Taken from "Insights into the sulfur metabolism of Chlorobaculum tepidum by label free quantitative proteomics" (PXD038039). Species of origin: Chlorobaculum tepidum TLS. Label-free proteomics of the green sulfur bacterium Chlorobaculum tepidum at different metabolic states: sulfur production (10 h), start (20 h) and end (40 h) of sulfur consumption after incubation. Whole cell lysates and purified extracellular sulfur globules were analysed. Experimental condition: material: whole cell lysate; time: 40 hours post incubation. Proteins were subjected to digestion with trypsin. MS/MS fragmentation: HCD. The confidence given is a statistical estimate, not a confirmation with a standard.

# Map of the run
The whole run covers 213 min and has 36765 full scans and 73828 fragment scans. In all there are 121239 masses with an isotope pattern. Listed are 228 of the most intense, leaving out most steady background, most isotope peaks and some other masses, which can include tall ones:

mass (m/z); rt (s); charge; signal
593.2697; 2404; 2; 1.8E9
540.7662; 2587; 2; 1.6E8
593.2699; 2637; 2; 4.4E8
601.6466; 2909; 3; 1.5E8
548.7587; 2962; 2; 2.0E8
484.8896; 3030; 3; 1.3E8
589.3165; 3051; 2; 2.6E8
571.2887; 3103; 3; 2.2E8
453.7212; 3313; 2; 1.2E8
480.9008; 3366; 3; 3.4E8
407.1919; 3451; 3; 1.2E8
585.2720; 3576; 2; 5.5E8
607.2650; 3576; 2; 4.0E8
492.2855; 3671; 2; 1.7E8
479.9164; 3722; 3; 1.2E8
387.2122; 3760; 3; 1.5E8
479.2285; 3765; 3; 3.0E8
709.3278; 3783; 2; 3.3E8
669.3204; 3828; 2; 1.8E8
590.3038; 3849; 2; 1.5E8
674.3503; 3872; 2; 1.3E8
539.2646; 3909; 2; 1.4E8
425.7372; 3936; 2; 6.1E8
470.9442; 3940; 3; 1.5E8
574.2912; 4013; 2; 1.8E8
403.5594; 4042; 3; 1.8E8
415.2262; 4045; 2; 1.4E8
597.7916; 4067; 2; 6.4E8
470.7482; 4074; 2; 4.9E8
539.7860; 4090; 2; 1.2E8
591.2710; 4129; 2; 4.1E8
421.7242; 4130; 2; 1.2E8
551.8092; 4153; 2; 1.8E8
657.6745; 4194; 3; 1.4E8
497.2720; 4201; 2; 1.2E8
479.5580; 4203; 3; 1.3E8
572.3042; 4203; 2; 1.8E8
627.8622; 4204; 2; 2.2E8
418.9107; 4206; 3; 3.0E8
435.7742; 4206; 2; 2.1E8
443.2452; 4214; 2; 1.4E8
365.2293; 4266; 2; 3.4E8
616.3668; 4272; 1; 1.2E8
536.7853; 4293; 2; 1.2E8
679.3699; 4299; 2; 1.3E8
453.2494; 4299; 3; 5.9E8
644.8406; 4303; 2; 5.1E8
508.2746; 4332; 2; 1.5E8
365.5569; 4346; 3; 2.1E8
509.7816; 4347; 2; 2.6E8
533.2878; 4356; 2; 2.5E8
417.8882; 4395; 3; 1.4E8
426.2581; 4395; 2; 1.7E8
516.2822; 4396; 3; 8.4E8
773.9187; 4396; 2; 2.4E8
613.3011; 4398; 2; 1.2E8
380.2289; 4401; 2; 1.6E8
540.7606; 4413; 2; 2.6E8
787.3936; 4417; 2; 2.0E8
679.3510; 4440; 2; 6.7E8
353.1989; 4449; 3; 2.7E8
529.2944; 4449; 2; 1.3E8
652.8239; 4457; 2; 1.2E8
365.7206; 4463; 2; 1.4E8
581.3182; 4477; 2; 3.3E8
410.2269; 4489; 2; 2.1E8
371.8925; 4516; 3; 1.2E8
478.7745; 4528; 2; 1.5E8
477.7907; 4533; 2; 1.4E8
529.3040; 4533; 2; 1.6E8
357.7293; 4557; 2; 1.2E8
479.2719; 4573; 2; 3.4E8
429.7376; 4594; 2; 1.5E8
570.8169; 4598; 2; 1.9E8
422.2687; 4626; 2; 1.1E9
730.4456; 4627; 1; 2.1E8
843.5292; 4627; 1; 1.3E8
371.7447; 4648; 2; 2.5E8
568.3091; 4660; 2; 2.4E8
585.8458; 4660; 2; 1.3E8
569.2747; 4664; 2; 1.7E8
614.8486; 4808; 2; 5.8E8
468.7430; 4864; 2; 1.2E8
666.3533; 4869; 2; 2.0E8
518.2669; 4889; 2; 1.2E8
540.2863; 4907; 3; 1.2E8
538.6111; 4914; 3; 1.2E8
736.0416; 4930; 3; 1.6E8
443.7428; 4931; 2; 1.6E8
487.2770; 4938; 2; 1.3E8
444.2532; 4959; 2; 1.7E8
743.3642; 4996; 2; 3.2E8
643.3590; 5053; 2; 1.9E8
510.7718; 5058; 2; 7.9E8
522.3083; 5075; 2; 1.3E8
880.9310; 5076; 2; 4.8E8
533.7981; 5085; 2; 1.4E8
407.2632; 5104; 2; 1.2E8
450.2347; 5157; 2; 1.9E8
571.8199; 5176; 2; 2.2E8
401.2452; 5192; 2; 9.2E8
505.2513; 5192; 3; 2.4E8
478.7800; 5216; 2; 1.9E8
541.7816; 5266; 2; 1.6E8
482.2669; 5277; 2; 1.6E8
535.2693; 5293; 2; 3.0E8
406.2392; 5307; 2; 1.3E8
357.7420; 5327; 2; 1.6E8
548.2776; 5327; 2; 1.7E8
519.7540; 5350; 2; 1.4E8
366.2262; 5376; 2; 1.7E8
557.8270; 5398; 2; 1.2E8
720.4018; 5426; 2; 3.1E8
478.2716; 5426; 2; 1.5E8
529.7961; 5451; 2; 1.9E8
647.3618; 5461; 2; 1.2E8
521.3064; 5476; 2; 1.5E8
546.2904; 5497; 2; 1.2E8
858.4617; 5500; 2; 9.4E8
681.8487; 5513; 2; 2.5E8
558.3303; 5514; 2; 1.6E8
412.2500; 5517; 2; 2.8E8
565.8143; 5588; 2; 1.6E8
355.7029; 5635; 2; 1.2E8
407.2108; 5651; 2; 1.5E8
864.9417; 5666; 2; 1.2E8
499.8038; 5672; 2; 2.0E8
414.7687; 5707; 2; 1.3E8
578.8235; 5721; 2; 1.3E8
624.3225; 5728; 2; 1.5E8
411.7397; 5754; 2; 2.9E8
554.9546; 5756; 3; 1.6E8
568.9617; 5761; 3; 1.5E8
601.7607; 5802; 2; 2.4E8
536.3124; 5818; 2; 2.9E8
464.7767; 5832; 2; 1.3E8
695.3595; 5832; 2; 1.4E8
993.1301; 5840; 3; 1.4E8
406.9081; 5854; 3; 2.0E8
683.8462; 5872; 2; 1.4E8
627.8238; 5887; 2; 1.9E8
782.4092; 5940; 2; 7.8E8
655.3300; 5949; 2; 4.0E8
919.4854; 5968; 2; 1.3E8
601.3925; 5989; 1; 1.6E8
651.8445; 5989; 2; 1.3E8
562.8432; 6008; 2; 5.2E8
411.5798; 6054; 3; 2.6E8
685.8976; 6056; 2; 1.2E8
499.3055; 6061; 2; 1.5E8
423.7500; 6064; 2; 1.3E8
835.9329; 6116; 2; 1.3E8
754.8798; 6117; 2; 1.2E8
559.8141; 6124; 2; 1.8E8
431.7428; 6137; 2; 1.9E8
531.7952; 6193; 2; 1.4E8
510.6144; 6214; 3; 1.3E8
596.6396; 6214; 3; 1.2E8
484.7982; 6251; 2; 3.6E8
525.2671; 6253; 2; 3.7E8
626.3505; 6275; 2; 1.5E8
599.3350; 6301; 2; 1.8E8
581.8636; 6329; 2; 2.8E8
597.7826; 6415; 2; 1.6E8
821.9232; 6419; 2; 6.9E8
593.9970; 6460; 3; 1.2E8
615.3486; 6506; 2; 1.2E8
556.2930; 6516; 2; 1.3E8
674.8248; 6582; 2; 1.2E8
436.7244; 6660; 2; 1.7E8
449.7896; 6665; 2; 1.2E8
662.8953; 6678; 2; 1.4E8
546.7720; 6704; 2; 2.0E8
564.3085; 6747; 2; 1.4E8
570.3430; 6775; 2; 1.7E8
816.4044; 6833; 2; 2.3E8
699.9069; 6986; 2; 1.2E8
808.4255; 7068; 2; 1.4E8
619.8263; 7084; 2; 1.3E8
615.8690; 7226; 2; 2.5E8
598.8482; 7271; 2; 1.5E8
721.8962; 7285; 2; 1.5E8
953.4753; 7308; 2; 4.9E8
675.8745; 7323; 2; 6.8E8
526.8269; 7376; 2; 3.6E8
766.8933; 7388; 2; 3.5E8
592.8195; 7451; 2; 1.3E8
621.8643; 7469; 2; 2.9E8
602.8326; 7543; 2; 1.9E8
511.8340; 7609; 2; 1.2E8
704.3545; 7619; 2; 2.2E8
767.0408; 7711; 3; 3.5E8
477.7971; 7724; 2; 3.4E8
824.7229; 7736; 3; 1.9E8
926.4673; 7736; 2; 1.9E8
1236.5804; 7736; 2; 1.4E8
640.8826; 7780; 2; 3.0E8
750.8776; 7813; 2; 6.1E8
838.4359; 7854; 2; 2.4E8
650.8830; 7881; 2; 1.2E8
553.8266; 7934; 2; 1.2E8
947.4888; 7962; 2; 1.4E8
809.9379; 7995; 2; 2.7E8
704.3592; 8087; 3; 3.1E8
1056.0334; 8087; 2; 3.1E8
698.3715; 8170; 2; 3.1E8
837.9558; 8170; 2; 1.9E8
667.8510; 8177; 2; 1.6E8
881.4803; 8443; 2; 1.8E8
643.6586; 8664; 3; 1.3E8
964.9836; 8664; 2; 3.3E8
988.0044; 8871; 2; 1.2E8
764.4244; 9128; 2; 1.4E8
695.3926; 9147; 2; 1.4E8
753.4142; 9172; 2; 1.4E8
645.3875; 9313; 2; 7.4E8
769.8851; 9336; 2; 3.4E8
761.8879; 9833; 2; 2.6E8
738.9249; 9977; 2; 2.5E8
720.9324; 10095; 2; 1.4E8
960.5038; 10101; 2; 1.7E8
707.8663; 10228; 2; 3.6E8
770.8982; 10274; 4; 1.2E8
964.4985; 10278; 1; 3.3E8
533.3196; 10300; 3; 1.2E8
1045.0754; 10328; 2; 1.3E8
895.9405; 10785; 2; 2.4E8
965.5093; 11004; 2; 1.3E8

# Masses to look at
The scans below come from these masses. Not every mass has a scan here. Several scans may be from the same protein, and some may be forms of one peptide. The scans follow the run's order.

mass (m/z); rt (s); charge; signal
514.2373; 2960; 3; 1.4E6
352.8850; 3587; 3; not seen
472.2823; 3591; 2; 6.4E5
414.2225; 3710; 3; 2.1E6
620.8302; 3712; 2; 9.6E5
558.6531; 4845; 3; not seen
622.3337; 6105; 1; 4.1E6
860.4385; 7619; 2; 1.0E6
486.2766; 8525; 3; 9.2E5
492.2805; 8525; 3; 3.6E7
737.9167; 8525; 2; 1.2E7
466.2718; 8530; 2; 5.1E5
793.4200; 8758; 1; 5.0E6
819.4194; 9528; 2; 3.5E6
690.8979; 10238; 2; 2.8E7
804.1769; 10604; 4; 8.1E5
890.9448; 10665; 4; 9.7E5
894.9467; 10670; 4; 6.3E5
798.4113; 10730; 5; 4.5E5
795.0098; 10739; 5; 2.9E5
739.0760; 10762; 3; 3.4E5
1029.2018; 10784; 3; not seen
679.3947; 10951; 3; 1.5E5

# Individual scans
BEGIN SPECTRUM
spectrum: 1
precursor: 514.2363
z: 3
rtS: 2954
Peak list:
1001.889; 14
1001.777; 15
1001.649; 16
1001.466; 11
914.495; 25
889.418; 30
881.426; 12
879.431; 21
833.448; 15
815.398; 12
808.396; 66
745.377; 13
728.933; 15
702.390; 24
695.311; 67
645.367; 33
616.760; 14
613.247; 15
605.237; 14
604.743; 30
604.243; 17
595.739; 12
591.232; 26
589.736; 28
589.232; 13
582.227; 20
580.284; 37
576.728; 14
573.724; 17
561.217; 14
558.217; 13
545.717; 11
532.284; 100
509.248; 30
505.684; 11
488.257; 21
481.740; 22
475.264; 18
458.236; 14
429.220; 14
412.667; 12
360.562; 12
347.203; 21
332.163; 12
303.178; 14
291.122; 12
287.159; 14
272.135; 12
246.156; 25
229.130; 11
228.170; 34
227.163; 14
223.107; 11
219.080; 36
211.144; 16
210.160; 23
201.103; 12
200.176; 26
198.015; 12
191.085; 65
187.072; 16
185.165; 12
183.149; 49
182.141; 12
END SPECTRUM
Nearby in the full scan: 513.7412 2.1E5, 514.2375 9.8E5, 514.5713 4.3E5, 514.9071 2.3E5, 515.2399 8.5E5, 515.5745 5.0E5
Interpretation: no reliable match

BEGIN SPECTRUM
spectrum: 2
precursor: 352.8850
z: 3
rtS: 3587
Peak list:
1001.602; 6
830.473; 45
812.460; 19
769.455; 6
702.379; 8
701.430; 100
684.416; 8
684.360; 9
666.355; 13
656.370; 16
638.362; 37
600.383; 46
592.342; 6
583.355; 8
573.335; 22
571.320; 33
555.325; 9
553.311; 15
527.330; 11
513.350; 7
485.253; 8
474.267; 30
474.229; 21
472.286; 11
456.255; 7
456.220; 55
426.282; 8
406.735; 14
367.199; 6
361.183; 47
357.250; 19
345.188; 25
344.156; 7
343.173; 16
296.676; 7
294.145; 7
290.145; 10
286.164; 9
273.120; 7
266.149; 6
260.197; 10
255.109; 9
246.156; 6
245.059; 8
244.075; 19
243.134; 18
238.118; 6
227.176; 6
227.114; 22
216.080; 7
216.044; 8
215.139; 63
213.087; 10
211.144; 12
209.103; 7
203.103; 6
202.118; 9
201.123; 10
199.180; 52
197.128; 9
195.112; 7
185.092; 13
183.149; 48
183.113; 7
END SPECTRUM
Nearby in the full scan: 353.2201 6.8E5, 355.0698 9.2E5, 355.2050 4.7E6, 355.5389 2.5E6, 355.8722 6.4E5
Interpretation: LLETSRPIK, probability 99%
Source protein: Uncharacterized protein (CT0880, Q8KE13)
Annotated peaks: 260.20 y2, 357.25 y3, 513.35 y4, 600.38 y5, 701.43 y6, 830.47 y7, 472.29 y8^2, 227.18 b2, 583.36 y5-17, 812.46 y7-18, 406.74 y7-18^2, 199.18 a2, 345.19 internal TSR, 474.23 internal ETSR

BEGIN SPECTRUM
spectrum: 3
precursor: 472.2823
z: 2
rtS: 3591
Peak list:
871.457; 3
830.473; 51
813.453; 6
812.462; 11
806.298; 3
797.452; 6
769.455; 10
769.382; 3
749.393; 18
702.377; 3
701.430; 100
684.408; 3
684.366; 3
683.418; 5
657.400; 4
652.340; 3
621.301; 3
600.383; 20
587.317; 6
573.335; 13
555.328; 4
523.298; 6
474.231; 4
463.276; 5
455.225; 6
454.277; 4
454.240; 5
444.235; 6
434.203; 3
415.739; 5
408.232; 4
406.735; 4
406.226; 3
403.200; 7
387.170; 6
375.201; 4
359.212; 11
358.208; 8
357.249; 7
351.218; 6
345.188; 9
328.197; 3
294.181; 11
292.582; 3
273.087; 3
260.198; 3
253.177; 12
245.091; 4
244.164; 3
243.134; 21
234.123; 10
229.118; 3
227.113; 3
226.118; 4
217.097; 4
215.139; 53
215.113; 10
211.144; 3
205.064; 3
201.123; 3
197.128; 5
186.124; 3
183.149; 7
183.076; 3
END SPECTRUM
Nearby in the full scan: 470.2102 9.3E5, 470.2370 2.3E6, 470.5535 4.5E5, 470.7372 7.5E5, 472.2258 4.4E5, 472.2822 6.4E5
Compared with scan 2, the neutral mass is about 113.08 Da lighter. Shared peaks include that scan's y2, y3, y5, y6 and y7. Shifted by that mass, divided by the ion's charge: scan 2's y8^2 to 415.74 (y7^2 here).
Interpretation: LETSRPIK, probability 99%
Source protein: Uncharacterized protein (CT0880, Q8KE13)
Annotated peaks: 260.20 y2, 357.25 y3, 600.38 y5, 701.43 y6, 351.22 y6^2, 830.47 y7, 415.74 y7^2, 243.13 b2, 587.32 b5, 684.37 b6, 797.45 b7, 683.42 y6-18, 684.41 y6-17, 812.46 y7-18, 813.45 y7-17, 406.74 y7-18^2, 215.14 a2, 769.46 a7, 463.28 prec-18^2, 183.15 internal PI-28, 211.14 internal PI, 345.19 internal TSR, 454.28 internal SRPI, 474.23 internal ETSR

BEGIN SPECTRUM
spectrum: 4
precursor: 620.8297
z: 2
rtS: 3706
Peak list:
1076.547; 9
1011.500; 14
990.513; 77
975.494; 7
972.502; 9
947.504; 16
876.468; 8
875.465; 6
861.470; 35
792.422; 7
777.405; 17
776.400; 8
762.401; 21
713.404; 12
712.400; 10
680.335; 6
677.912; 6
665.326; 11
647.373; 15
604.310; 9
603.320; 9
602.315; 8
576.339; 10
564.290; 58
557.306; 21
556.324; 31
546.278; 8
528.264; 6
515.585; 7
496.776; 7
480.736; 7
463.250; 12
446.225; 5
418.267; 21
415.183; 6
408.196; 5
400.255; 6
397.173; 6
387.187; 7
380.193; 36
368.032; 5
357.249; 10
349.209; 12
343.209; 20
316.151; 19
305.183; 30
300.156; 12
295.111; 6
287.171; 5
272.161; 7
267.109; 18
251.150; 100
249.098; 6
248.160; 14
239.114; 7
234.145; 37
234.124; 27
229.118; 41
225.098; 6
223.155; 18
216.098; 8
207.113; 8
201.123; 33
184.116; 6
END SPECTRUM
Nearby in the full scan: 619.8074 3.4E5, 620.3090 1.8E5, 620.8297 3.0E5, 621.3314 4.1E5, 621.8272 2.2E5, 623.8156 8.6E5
Interpretation: LHEVDALNTTK, probability 99%
Source protein: Uncharacterized protein (CT0397, Q8KFD0)
Annotated peaks: 248.16 y2, 349.21 y3, 463.25 y4, 576.34 y5, 647.37 y6, 762.40 y7, 861.47 y8, 990.51 y9, 564.29 y10^2, 251.15 b2, 380.19 b3, 665.33 b6, 446.23 y4-17, 972.50 y9-18, 975.49 b9-18, 1076.55 b10-18, 223.16 a2, 201.12 internal EV-28, 216.10 internal NT, 229.12 internal EV, 239.11 internal HE-28, 249.10 internal HE-18, 267.11 internal HE, 300.16 internal DAL, 415.18 internal EVDA

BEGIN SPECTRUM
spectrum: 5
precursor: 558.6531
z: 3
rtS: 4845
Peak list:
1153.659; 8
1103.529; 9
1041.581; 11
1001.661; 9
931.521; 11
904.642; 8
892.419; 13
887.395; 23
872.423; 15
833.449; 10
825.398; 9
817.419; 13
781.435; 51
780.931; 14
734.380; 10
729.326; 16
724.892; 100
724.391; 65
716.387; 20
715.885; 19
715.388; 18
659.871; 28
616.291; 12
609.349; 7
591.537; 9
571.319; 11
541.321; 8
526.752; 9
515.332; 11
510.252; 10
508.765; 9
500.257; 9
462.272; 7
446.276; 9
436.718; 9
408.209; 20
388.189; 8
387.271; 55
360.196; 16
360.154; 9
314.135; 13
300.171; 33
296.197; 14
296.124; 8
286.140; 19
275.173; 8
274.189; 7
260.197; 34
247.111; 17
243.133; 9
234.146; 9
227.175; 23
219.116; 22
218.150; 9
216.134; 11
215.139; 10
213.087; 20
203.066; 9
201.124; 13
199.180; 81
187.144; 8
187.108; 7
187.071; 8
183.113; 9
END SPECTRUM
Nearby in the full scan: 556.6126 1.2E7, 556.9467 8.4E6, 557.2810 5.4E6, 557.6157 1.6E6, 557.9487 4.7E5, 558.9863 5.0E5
Interpretation: LLETSRPIKLDSSSK, probability 90%
Source protein: Uncharacterized protein (CT0880, Q8KE13)
Annotated peaks: 234.15 y2, 408.21 y4, 609.35 y11^2, 659.87 y12^2, 724.39 y13^2, 780.93 y14^2, 227.18 b2, 216.13 y2-18, 715.39 y13-18^2, 715.89 y13-17^2, 199.18 a2, 716.39 y13-17^2 13C, 724.89 y13^2 13C

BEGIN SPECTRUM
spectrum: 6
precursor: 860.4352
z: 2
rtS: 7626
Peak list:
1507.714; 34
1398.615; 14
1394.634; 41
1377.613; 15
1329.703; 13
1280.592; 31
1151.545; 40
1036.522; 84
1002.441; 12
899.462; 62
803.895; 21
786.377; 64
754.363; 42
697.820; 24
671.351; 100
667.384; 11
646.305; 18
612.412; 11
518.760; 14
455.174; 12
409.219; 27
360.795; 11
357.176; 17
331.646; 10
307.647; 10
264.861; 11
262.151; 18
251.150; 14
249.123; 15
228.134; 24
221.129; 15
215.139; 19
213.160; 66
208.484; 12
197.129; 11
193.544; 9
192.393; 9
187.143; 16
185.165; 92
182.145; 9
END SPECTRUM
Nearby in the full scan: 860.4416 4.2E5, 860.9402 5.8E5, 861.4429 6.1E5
Interpretation: IVLNEDHLDYVFSR, probability 99%
Source protein: Uncharacterized protein (CT0880, Q8KE13)
Annotated peaks: 262.15 y2, 409.22 y3, 671.35 y5, 786.38 y6, 899.46 y7, 1036.52 y8, 518.76 y8^2, 1151.55 y9, 1280.59 y10, 1394.63 y11, 697.82 y11^2, 1507.71 y12, 754.36 y12^2, 803.90 y13^2, 213.16 b2, 1377.61 y11-17, 185.17 a2, 228.13 internal LN, 251.15 internal HL, 357.18 internal LNE

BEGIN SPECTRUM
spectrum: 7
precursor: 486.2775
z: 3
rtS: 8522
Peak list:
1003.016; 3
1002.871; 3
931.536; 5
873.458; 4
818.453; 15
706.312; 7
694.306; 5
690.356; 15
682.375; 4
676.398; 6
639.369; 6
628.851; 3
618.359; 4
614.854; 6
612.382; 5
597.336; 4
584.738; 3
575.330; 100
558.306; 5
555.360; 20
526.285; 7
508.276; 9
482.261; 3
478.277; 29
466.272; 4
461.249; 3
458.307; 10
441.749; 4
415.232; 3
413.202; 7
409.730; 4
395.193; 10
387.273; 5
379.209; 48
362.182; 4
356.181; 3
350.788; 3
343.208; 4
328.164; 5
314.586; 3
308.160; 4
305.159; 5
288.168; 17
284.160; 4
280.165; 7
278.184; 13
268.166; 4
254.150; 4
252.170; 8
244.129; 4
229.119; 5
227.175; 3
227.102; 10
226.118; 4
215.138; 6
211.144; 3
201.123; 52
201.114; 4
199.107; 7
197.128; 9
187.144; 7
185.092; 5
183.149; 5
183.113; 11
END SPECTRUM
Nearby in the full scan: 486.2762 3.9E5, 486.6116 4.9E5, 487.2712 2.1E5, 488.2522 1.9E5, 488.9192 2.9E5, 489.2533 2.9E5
Interpretation: DIT(-h2o)TLIKDPVGFR, probability 45%; DITT(-h2o)LIKDPVGFR, probability 45%
The site of the modification is ambiguous.
Source protein: Adenine phosphoribosyltransferase (apt, Q8KFM9)
Annotated peaks for the leading candidate: 379.21 y3, 478.28 y4, 575.33 y5, 288.17 y5^2, 690.36 y6, 818.45 y7, 409.73 y7^2, 931.54 y8, 466.27 y8^2, 614.85 y11^2, 229.12 b2, 413.20 b4, 526.29 b5, 639.37 b6, 441.75 b8^2, 305.16 y2-17, 362.18 y3-17, 461.25 y4-17, 558.31 y5-17, 395.19 b4-18, 508.28 b5-18, 201.12 a2, 284.16 a3, 185.09 internal T(-h2o)T, 187.14 internal TL-28, 197.13 internal IT(-h2o), 215.14 internal TL, 227.18 internal LI, 244.13 internal KD, 254.15 internal PVG

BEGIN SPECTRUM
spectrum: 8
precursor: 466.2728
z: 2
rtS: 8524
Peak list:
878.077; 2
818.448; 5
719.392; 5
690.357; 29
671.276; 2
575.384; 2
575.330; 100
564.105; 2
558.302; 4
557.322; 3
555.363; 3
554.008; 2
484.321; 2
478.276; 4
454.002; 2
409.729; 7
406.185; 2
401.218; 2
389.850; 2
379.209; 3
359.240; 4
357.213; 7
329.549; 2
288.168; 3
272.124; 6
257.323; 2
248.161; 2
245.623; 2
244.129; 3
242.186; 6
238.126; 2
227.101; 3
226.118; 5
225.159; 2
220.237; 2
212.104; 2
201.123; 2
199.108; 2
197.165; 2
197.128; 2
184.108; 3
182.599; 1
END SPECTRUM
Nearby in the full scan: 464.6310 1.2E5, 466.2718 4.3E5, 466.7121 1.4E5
Interpretation: IKDPVGFR, probability 99%
Source protein: Adenine phosphoribosyltransferase (apt, Q8KFM9)
Annotated peaks: 379.21 y3, 478.28 y4, 575.33 y5, 288.17 y5^2, 690.36 y6, 818.45 y7, 409.73 y7^2, 242.19 b2, 357.21 b3, 558.30 y5-17, 401.22 y7-17^2, 225.16 b2-17, 197.13 internal PV, 244.13 internal KD

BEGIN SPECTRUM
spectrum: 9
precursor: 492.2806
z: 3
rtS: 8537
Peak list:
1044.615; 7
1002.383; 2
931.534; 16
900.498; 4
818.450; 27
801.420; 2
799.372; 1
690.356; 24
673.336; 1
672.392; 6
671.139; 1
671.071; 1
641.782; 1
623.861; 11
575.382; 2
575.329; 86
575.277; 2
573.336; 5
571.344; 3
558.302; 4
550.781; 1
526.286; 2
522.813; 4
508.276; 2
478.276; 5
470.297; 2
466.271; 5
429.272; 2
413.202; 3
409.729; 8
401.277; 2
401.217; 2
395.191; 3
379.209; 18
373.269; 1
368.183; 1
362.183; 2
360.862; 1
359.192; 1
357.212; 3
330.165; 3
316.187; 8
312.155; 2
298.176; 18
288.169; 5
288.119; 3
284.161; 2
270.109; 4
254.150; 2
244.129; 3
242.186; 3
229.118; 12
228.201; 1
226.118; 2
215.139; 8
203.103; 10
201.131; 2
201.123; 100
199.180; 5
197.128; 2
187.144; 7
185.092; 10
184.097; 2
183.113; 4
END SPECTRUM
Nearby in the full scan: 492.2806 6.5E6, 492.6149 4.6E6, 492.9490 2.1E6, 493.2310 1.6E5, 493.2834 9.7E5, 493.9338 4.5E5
Compared with scan 8, this peptide measures about 543.29 Da heavier. The peaks in common include that scan's y3, y4, y5, y5^2, y6, y7 and y7^2. Shifted by that mass: that scan's b3 to 900.50 (b8 here).
Interpretation: DITTLIKDPVGFR, probability 99%
Source protein: Adenine phosphoribosyltransferase (apt, Q8KFM9)
Annotated peaks: 379.21 y3, 478.28 y4, 575.33 y5, 288.17 y5^2, 690.36 y6, 818.45 y7, 409.73 y7^2, 931.53 y8, 466.27 y8^2, 1044.62 y9, 522.81 y9^2, 573.34 y10^2, 623.86 y11^2, 229.12 b2, 330.17 b3, 900.50 b8, 362.18 y3-17, 558.30 y5-17, 673.34 y6-17, 801.42 y7-17, 401.22 y7-17^2, 312.16 b3-18, 413.20 b4-18, 526.29 b5-18, 201.12 a2, 185.09 internal TT-18, 187.14 internal IT-28, 197.13 internal PV, 203.10 internal TT, 215.14 internal IT, 242.19 internal IK, 244.13 internal KD, 254.15 internal PVG, 298.18 internal ITT-18, 316.19 internal ITT, 357.21 internal IKD, 429.27 internal ITTL, 470.30 internal LIKD

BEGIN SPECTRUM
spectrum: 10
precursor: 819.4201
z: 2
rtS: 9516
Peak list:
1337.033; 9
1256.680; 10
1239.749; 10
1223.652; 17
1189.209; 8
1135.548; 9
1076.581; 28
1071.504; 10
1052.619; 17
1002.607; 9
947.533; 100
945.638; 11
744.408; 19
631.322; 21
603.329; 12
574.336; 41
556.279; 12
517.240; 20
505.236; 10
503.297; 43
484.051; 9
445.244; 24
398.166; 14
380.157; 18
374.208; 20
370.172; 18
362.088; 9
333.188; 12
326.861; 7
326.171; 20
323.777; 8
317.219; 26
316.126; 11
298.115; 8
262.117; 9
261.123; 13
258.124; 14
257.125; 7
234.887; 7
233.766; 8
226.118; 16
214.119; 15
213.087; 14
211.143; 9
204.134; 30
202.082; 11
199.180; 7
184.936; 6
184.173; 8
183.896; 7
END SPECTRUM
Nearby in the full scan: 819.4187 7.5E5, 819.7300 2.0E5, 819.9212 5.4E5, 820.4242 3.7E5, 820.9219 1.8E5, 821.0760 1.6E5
Interpretation: VGGSNFEPYIAWLGK, probability 99%
Source protein: Uncharacterized protein (CT0397, Q8KFD0)
Annotated peaks: 204.13 y2, 317.22 y3, 503.30 y4, 574.34 y5, 947.53 y8, 1076.58 y9, 1223.65 y10, 214.12 b3, 1135.55 b11, 603.33 y10-18^2, 398.17 b5-17, 202.08 internal SN, 258.12 internal AW, 261.12 internal PY, 262.12 internal NF, 316.13 internal GGSN, 374.21 internal PYI, 445.24 internal PYIA, 631.32 internal PYIAW, 744.41 internal PYIAWL

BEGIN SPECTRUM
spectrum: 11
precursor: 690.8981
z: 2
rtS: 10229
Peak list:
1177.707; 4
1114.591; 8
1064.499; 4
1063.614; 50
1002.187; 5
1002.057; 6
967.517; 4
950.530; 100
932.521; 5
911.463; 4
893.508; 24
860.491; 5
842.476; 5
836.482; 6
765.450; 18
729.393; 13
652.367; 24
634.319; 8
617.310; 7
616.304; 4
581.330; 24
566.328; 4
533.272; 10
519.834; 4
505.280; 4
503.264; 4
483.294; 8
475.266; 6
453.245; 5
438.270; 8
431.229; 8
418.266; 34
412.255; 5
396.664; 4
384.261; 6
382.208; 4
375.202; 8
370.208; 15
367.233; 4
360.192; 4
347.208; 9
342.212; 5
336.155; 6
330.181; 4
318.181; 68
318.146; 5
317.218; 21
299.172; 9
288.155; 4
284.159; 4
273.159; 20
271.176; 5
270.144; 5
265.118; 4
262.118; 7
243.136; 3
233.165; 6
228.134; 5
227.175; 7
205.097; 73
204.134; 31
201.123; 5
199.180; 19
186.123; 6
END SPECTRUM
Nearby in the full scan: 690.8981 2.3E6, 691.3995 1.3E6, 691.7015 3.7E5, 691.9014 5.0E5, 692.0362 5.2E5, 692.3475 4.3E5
Interpretation: GFILGGALAYTLGK, probability 99%
Source protein: Adenine phosphoribosyltransferase (apt, Q8KFM9)
Annotated peaks: 204.13 y2, 317.22 y3, 418.27 y4, 581.33 y5, 652.37 y6, 765.45 y7, 836.48 y8, 893.51 y9, 950.53 y10, 1063.61 y11, 205.10 b2, 318.18 b3, 186.12 y2-18, 932.52 y10-18, 199.18 internal IL-28, 227.18 internal IL, 228.13 internal LGG, 265.12 internal YT, 299.17 internal LGGA, 318.15 internal AYT-18, 336.16 internal AYT

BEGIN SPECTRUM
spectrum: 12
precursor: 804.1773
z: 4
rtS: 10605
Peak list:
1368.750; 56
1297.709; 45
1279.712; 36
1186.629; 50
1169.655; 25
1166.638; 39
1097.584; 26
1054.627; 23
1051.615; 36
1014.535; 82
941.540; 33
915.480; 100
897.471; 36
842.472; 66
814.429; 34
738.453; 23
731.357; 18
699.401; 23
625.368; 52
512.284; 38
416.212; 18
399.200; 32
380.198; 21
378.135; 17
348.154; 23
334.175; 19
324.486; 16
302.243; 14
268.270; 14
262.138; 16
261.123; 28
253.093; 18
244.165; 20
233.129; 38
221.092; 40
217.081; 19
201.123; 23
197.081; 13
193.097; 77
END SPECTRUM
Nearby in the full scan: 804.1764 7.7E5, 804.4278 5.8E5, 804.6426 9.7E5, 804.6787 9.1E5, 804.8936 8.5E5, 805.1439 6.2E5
Interpretation: KAGIESLDTVTAPTSSSSLAQDIVSHLASSIK, probability 90%
Source protein: Uncharacterized protein (CT0397, Q8KFD0)
Annotated peaks: 842.47 y8, 941.54 y9, 1054.63 y10, 1169.66 y11, 1297.71 y12, 1368.75 y13, 699.40 b7, 814.43 b8, 915.48 b9, 1014.54 b10, 1186.63 b12, 1279.71 y12-18, 399.20 b8-17^2, 897.47 b9-18, 1097.58 b11-18, 201.12 internal SL, 217.08 internal ES

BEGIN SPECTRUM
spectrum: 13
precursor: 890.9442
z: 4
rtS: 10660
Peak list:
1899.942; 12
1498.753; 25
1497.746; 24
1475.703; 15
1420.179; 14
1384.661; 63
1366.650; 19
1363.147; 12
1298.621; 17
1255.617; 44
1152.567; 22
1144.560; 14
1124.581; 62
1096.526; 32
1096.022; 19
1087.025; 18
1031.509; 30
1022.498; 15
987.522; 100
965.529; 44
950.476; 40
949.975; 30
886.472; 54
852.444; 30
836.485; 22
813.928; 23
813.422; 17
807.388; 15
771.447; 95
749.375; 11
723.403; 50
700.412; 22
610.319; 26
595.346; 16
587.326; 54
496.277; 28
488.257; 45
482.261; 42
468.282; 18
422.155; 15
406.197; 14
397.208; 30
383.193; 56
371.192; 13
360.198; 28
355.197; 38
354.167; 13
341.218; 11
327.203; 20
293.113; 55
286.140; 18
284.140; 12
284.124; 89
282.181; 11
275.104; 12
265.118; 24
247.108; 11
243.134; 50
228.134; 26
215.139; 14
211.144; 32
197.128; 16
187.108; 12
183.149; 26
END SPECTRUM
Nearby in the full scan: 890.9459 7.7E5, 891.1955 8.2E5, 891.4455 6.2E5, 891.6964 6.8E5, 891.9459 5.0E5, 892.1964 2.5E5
Interpretation: LPADVVQLEYELEYGTDKIEMHTDALVQGQR, probability 99%
Source protein: Adenine phosphoribosyltransferase (apt, Q8KFM9)
Annotated peaks: 360.20 y3, 488.26 y4, 587.33 y5, 700.41 y6, 771.45 y7, 886.47 y8, 987.52 y9, 1124.58 y10, 1255.62 y11, 1384.66 y12, 1497.75 y13, 749.38 y13^2, 813.42 y14^2, 949.98 y17^2, 1031.51 y18^2, 1096.02 y19^2, 1152.57 y20^2, 1298.62 y22^2, 1363.15 y23^2, 1022.50 y26^3, 211.14 b2, 282.18 b3, 397.21 b4, 496.28 b5, 595.35 b6, 723.40 b7, 836.49 b8, 965.53 b9, 1366.65 y12-18, 1087.03 y19-18^2, 1144.56 b20-18^2, 183.15 a2, 468.28 a5, 215.14 internal LE-28, 228.13 internal VQ, 243.13 internal LE, 265.12 internal EY-28, 275.10 internal EY-18, 284.12 internal PAD, 286.14 internal ADV, 293.11 internal EY, 327.20 internal VVQ, 341.22 internal VQL, 371.19 internal QLE, 383.19 internal PADV, 406.20 internal LEY, 422.16 internal EYE, 482.26 internal PADVV, 610.32 internal PADVVQ, 813.93 y14^2 13C, 950.48 y17^2 13C, 1096.53 y19^2 13C, 1498.75 y13 13C

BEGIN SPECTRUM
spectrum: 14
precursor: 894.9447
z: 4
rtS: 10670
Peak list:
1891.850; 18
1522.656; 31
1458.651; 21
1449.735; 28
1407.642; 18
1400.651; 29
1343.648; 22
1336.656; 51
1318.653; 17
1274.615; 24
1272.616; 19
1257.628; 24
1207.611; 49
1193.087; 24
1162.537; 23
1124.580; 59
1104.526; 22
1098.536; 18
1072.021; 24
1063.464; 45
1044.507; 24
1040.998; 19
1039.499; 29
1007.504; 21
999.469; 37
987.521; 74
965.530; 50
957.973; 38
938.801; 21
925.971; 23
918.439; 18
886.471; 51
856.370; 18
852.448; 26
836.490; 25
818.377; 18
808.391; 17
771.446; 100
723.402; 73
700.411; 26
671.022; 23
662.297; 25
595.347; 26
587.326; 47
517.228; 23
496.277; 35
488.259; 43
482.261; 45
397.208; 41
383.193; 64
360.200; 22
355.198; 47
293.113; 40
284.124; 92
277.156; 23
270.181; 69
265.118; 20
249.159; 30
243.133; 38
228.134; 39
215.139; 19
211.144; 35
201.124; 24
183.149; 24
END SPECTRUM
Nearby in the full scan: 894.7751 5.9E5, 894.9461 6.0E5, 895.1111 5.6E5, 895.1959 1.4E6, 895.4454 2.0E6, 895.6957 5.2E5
Relative to scan 13, the neutral mass is about 16.00 Da heavier. Recurring here: that scan's y3, y4, y5, y6, y7, y8, y9 and y10. Shifted by that mass, divided by the ion's charge: that scan's y12 to 1400.65, y17^2 to 957.97, y18^2 to 1039.50.
Interpretation: LPADVVQLEYELEYGTDKIEM(ox)HTDALVQGQR, probability 99%
Source protein: Adenine phosphoribosyltransferase (apt, Q8KFM9)
Annotated peaks: 360.20 y3, 488.26 y4, 587.33 y5, 700.41 y6, 771.45 y7, 886.47 y8, 987.52 y9, 1124.58 y10, 1400.65 y12, 957.97 y17^2, 1039.50 y18^2, 211.14 b2, 397.21 b4, 496.28 b5, 595.35 b6, 723.40 b7, 836.49 b8, 965.53 b9, 1257.63 b11, 1207.61 y11-64, 1336.66 y12-64, 1449.74 y13-64, 925.97 y17-64^2, 1007.50 y18-64^2, 183.15 a2, 284.12 internal PAD, 383.19 internal PADV, 482.26 internal PADVV

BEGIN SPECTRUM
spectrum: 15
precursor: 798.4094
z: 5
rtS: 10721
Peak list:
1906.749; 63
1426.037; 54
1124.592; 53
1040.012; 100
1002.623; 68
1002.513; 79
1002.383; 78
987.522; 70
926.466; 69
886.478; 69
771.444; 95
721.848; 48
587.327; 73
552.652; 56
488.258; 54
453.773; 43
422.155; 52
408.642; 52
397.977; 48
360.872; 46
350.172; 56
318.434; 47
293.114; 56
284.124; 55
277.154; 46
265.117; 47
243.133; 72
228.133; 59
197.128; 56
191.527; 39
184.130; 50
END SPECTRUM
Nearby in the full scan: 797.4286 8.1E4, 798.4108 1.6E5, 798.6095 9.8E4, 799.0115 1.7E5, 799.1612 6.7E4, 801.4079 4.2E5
Interpretation: KPGKLPADVVQLEYELEYGTDKIEM(ox)HTDALVQGQR picked at isotope +1, probability 55%
Source protein: Adenine phosphoribosyltransferase (apt, Q8KFM9), if the peptide is right
Annotated peaks: 488.26 y4, 587.33 y5, 771.44 y7, 886.48 y8, 987.52 y9, 1124.59 y10, 453.77 b9^2, 284.12 internal PAD, 422.16 internal EYE

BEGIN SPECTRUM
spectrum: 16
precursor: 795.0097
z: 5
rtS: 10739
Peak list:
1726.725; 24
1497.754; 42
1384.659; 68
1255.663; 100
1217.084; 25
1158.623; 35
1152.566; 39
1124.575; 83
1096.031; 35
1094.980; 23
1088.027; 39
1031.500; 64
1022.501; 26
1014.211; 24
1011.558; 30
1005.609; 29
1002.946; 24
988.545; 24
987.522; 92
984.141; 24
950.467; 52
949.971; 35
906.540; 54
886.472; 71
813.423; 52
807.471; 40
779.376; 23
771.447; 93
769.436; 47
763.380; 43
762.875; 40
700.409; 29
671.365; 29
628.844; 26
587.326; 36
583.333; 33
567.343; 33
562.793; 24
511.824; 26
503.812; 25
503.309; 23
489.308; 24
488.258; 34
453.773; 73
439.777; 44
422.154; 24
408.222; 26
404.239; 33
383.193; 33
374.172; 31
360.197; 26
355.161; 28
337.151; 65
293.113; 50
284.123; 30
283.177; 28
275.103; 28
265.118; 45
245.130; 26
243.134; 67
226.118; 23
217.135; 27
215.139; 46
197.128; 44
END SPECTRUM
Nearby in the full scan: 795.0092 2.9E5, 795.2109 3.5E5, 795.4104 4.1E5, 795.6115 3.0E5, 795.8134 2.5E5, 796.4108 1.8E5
Against scan 13, this peptide measures about 410.26 Da heavier. Shared peaks include scan 13's y12, y13, y14^2, y17^2, y18^2, y19^2, y20^2 and y26^3. Shifted by that mass: scan 13's b4 to 807.47 (b8 here), b5 to 906.54 (b9 here), b6 to 1005.61 (b10 here).
Interpretation: KPGKLPADVVQLEYELEYGTDKIEMHTDALVQGQR, probability 99%
Source protein: Adenine phosphoribosyltransferase (apt, Q8KFM9)
Annotated peaks: 360.20 y3, 488.26 y4, 587.33 y5, 700.41 y6, 771.45 y7, 886.47 y8, 987.52 y9, 1124.58 y10, 562.79 y10^2, 1384.66 y12, 1497.75 y13, 813.42 y14^2, 949.97 y17^2, 1031.50 y18^2, 1096.03 y19^2, 1152.57 y20^2, 1217.08 y21^2, 1022.50 y26^3, 283.18 b3, 807.47 b8, 404.24 b8^2, 906.54 b9, 453.77 b9^2, 1005.61 b10, 503.31 b10^2, 567.34 b11^2, 215.14 internal LE-28, 243.13 internal LE, 265.12 internal EY-28, 275.10 internal EY-18, 284.12 internal PAD, 293.11 internal EY, 374.17 internal IEM, 383.19 internal PADV, 422.15 internal EYE, 503.81 b10^2 13C, 950.47 y17^2 13C

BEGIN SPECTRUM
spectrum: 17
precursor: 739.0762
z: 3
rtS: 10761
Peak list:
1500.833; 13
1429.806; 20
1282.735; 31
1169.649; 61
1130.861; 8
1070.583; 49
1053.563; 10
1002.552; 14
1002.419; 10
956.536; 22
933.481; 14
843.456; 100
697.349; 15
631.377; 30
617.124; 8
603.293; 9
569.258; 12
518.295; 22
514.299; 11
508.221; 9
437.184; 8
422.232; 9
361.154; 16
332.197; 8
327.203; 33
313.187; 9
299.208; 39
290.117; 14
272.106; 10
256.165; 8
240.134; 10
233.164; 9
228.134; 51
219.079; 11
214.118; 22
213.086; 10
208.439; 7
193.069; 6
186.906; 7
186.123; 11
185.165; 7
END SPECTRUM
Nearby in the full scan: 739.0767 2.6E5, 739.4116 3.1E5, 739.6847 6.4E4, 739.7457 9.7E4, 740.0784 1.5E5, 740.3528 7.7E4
Interpretation: LGGVVASMAFIVNLPDIGGEKK, probability 99%
Source protein: Adenine phosphoribosyltransferase (apt, Q8KFM9)
Annotated peaks: 518.30 y5, 631.38 y6, 843.46 y8, 422.23 y8^2, 956.54 y9, 1070.58 y10, 1169.65 y11, 1282.74 y12, 1429.81 y13, 1500.83 y14, 228.13 b3, 327.20 b4, 933.48 b10, 1053.56 y10-17, 299.21 a4, 186.12 internal VN-28, 213.09 internal PD, 214.12 internal VN, 219.08 internal SM, 256.17 internal GVV, 272.11 internal ASM-18, 290.12 internal ASM, 313.19 internal GGVV, 332.20 internal AFI, 361.15 internal ASMA, 437.18 internal SMAF, 569.26 internal PDIGGE

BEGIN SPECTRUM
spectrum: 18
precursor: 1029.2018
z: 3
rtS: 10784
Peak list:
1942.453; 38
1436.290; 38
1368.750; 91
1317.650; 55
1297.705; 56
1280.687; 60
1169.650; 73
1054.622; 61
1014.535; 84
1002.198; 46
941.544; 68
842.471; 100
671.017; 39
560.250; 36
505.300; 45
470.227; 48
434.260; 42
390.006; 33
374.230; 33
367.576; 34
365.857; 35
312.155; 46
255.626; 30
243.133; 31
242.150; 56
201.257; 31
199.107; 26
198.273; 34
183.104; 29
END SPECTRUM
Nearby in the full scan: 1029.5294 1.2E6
Against scan 12, this peptide measures about 128.10 Da lighter. Shared peaks include scan 12's y8, y9, y10, y11, y12 and y13.
Interpretation: AGIESLDTVTAPTSSSSLAQDIVSHLASSIK, probability 90%
Source protein: Uncharacterized protein (CT0397, Q8KFD0)
Annotated peaks: 434.26 y4, 505.30 y5, 842.47 y8, 941.54 y9, 1054.62 y10, 1169.65 y11, 1297.71 y12, 1368.75 y13, 1014.54 y20^2, 242.15 b3, 1280.69 y12-17, 1317.65 b27-18^2, 199.11 internal PT, 243.13 internal IE

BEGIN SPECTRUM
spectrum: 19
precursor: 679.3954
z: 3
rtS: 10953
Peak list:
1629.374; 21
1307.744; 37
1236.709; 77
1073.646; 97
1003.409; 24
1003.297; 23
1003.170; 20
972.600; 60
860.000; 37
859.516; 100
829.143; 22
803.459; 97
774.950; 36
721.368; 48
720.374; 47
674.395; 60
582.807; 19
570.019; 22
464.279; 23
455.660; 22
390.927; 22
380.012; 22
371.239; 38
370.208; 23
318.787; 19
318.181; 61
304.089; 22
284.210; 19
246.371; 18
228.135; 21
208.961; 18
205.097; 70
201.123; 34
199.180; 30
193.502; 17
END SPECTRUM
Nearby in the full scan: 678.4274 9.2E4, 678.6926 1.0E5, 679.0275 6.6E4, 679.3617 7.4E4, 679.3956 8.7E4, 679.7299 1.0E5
Compared with scan 11, the neutral mass is about 655.38 Da heavier. Recurring here: scan 11's b2 and b3. Moved by the same mass: that scan's y2 to 859.52 (y8 here), y3 to 972.60 (y9 here), y4 to 1073.65 (y10 here), y5 to 1236.71 (y11 here), y6 to 1307.74 (y12 here).
Interpretation: GFILGGALAYTLGKGFVPVR, probability 99%
Source protein: Adenine phosphoribosyltransferase (apt, Q8KFM9)
Annotated peaks: 371.24 y3, 674.40 y6, 859.52 y8, 972.60 y9, 1073.65 y10, 1236.71 y11, 1307.74 y12, 774.95 y15^2, 803.46 y16^2, 860.00 y17^2, 205.10 b2, 318.18 b3, 228.14 internal LGG

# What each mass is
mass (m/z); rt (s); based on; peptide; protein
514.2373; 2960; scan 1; not assigned; -
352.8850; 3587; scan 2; LLETSRPIK; Uncharacterized protein (Q8KE13)
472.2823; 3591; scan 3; LETSRPIK; Uncharacterized protein (Q8KE13)
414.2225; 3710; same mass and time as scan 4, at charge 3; LHEVDALNTTK; Uncharacterized protein (Q8KFD0)
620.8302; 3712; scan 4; LHEVDALNTTK; Uncharacterized protein (Q8KFD0)
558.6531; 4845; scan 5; LLETSRPIKLDSSSK; Uncharacterized protein (Q8KE13)
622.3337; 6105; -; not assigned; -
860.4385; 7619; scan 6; IVLNEDHLDYVFSR; Uncharacterized protein (Q8KE13)
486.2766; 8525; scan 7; DIT(-h2o)TLIKDPVGFR (site uncertain); apt
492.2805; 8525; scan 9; DITTLIKDPVGFR; apt
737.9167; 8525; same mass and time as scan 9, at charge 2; DITTLIKDPVGFR; apt
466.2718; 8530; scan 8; IKDPVGFR; apt
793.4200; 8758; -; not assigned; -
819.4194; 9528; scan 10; VGGSNFEPYIAWLGK; Uncharacterized protein (Q8KFD0)
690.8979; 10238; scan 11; GFILGGALAYTLGK; apt
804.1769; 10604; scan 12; KAGIESLDTVTAPTSSSSLAQDIVSHLASSIK; Uncharacterized protein (Q8KFD0)
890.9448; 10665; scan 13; LPADVVQLEYELEYGTDKIEMHTDALVQGQR; apt
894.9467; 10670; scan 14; LPADVVQLEYELEYGTDKIEM(ox)HTDALVQGQR; apt
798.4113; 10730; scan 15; KPGKLPADVVQLEYELEYGTDKIEM(ox)HTDALVQGQR picked at isotope +1 (uncertain); apt, if the peptide is right
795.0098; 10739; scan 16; KPGKLPADVVQLEYELEYGTDKIEMHTDALVQGQR; apt
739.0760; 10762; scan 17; LGGVVASMAFIVNLPDIGGEKK; apt
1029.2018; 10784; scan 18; AGIESLDTVTAPTSSSSLAQDIVSHLASSIK; Uncharacterized protein (Q8KFD0)
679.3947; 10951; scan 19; GFILGGALAYTLGKGFVPVR; apt

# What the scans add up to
- Scans 2, 3, 5 and 6: 4 peptides of Uncharacterized protein (CT0880, Q8KE13). These scans cover residues 64-78 and 389-402 of its 407 residues.
- Scans 4, 10, 12 and 18: 4 peptides of Uncharacterized protein (CT0397, Q8KFD0). These scans cover residues 103-117, 144-154 and 321-352 of its 361 residues.
- Scans 7, 8, 9, 11, 13, 14, 16, 17 and 19: 7 peptides of Adenine phosphoribosyltransferase (apt, Q8KFM9). These scans cover residues 22-34, 61-115 and 139-160 of its 177 residues. Scan 15 may belong here too.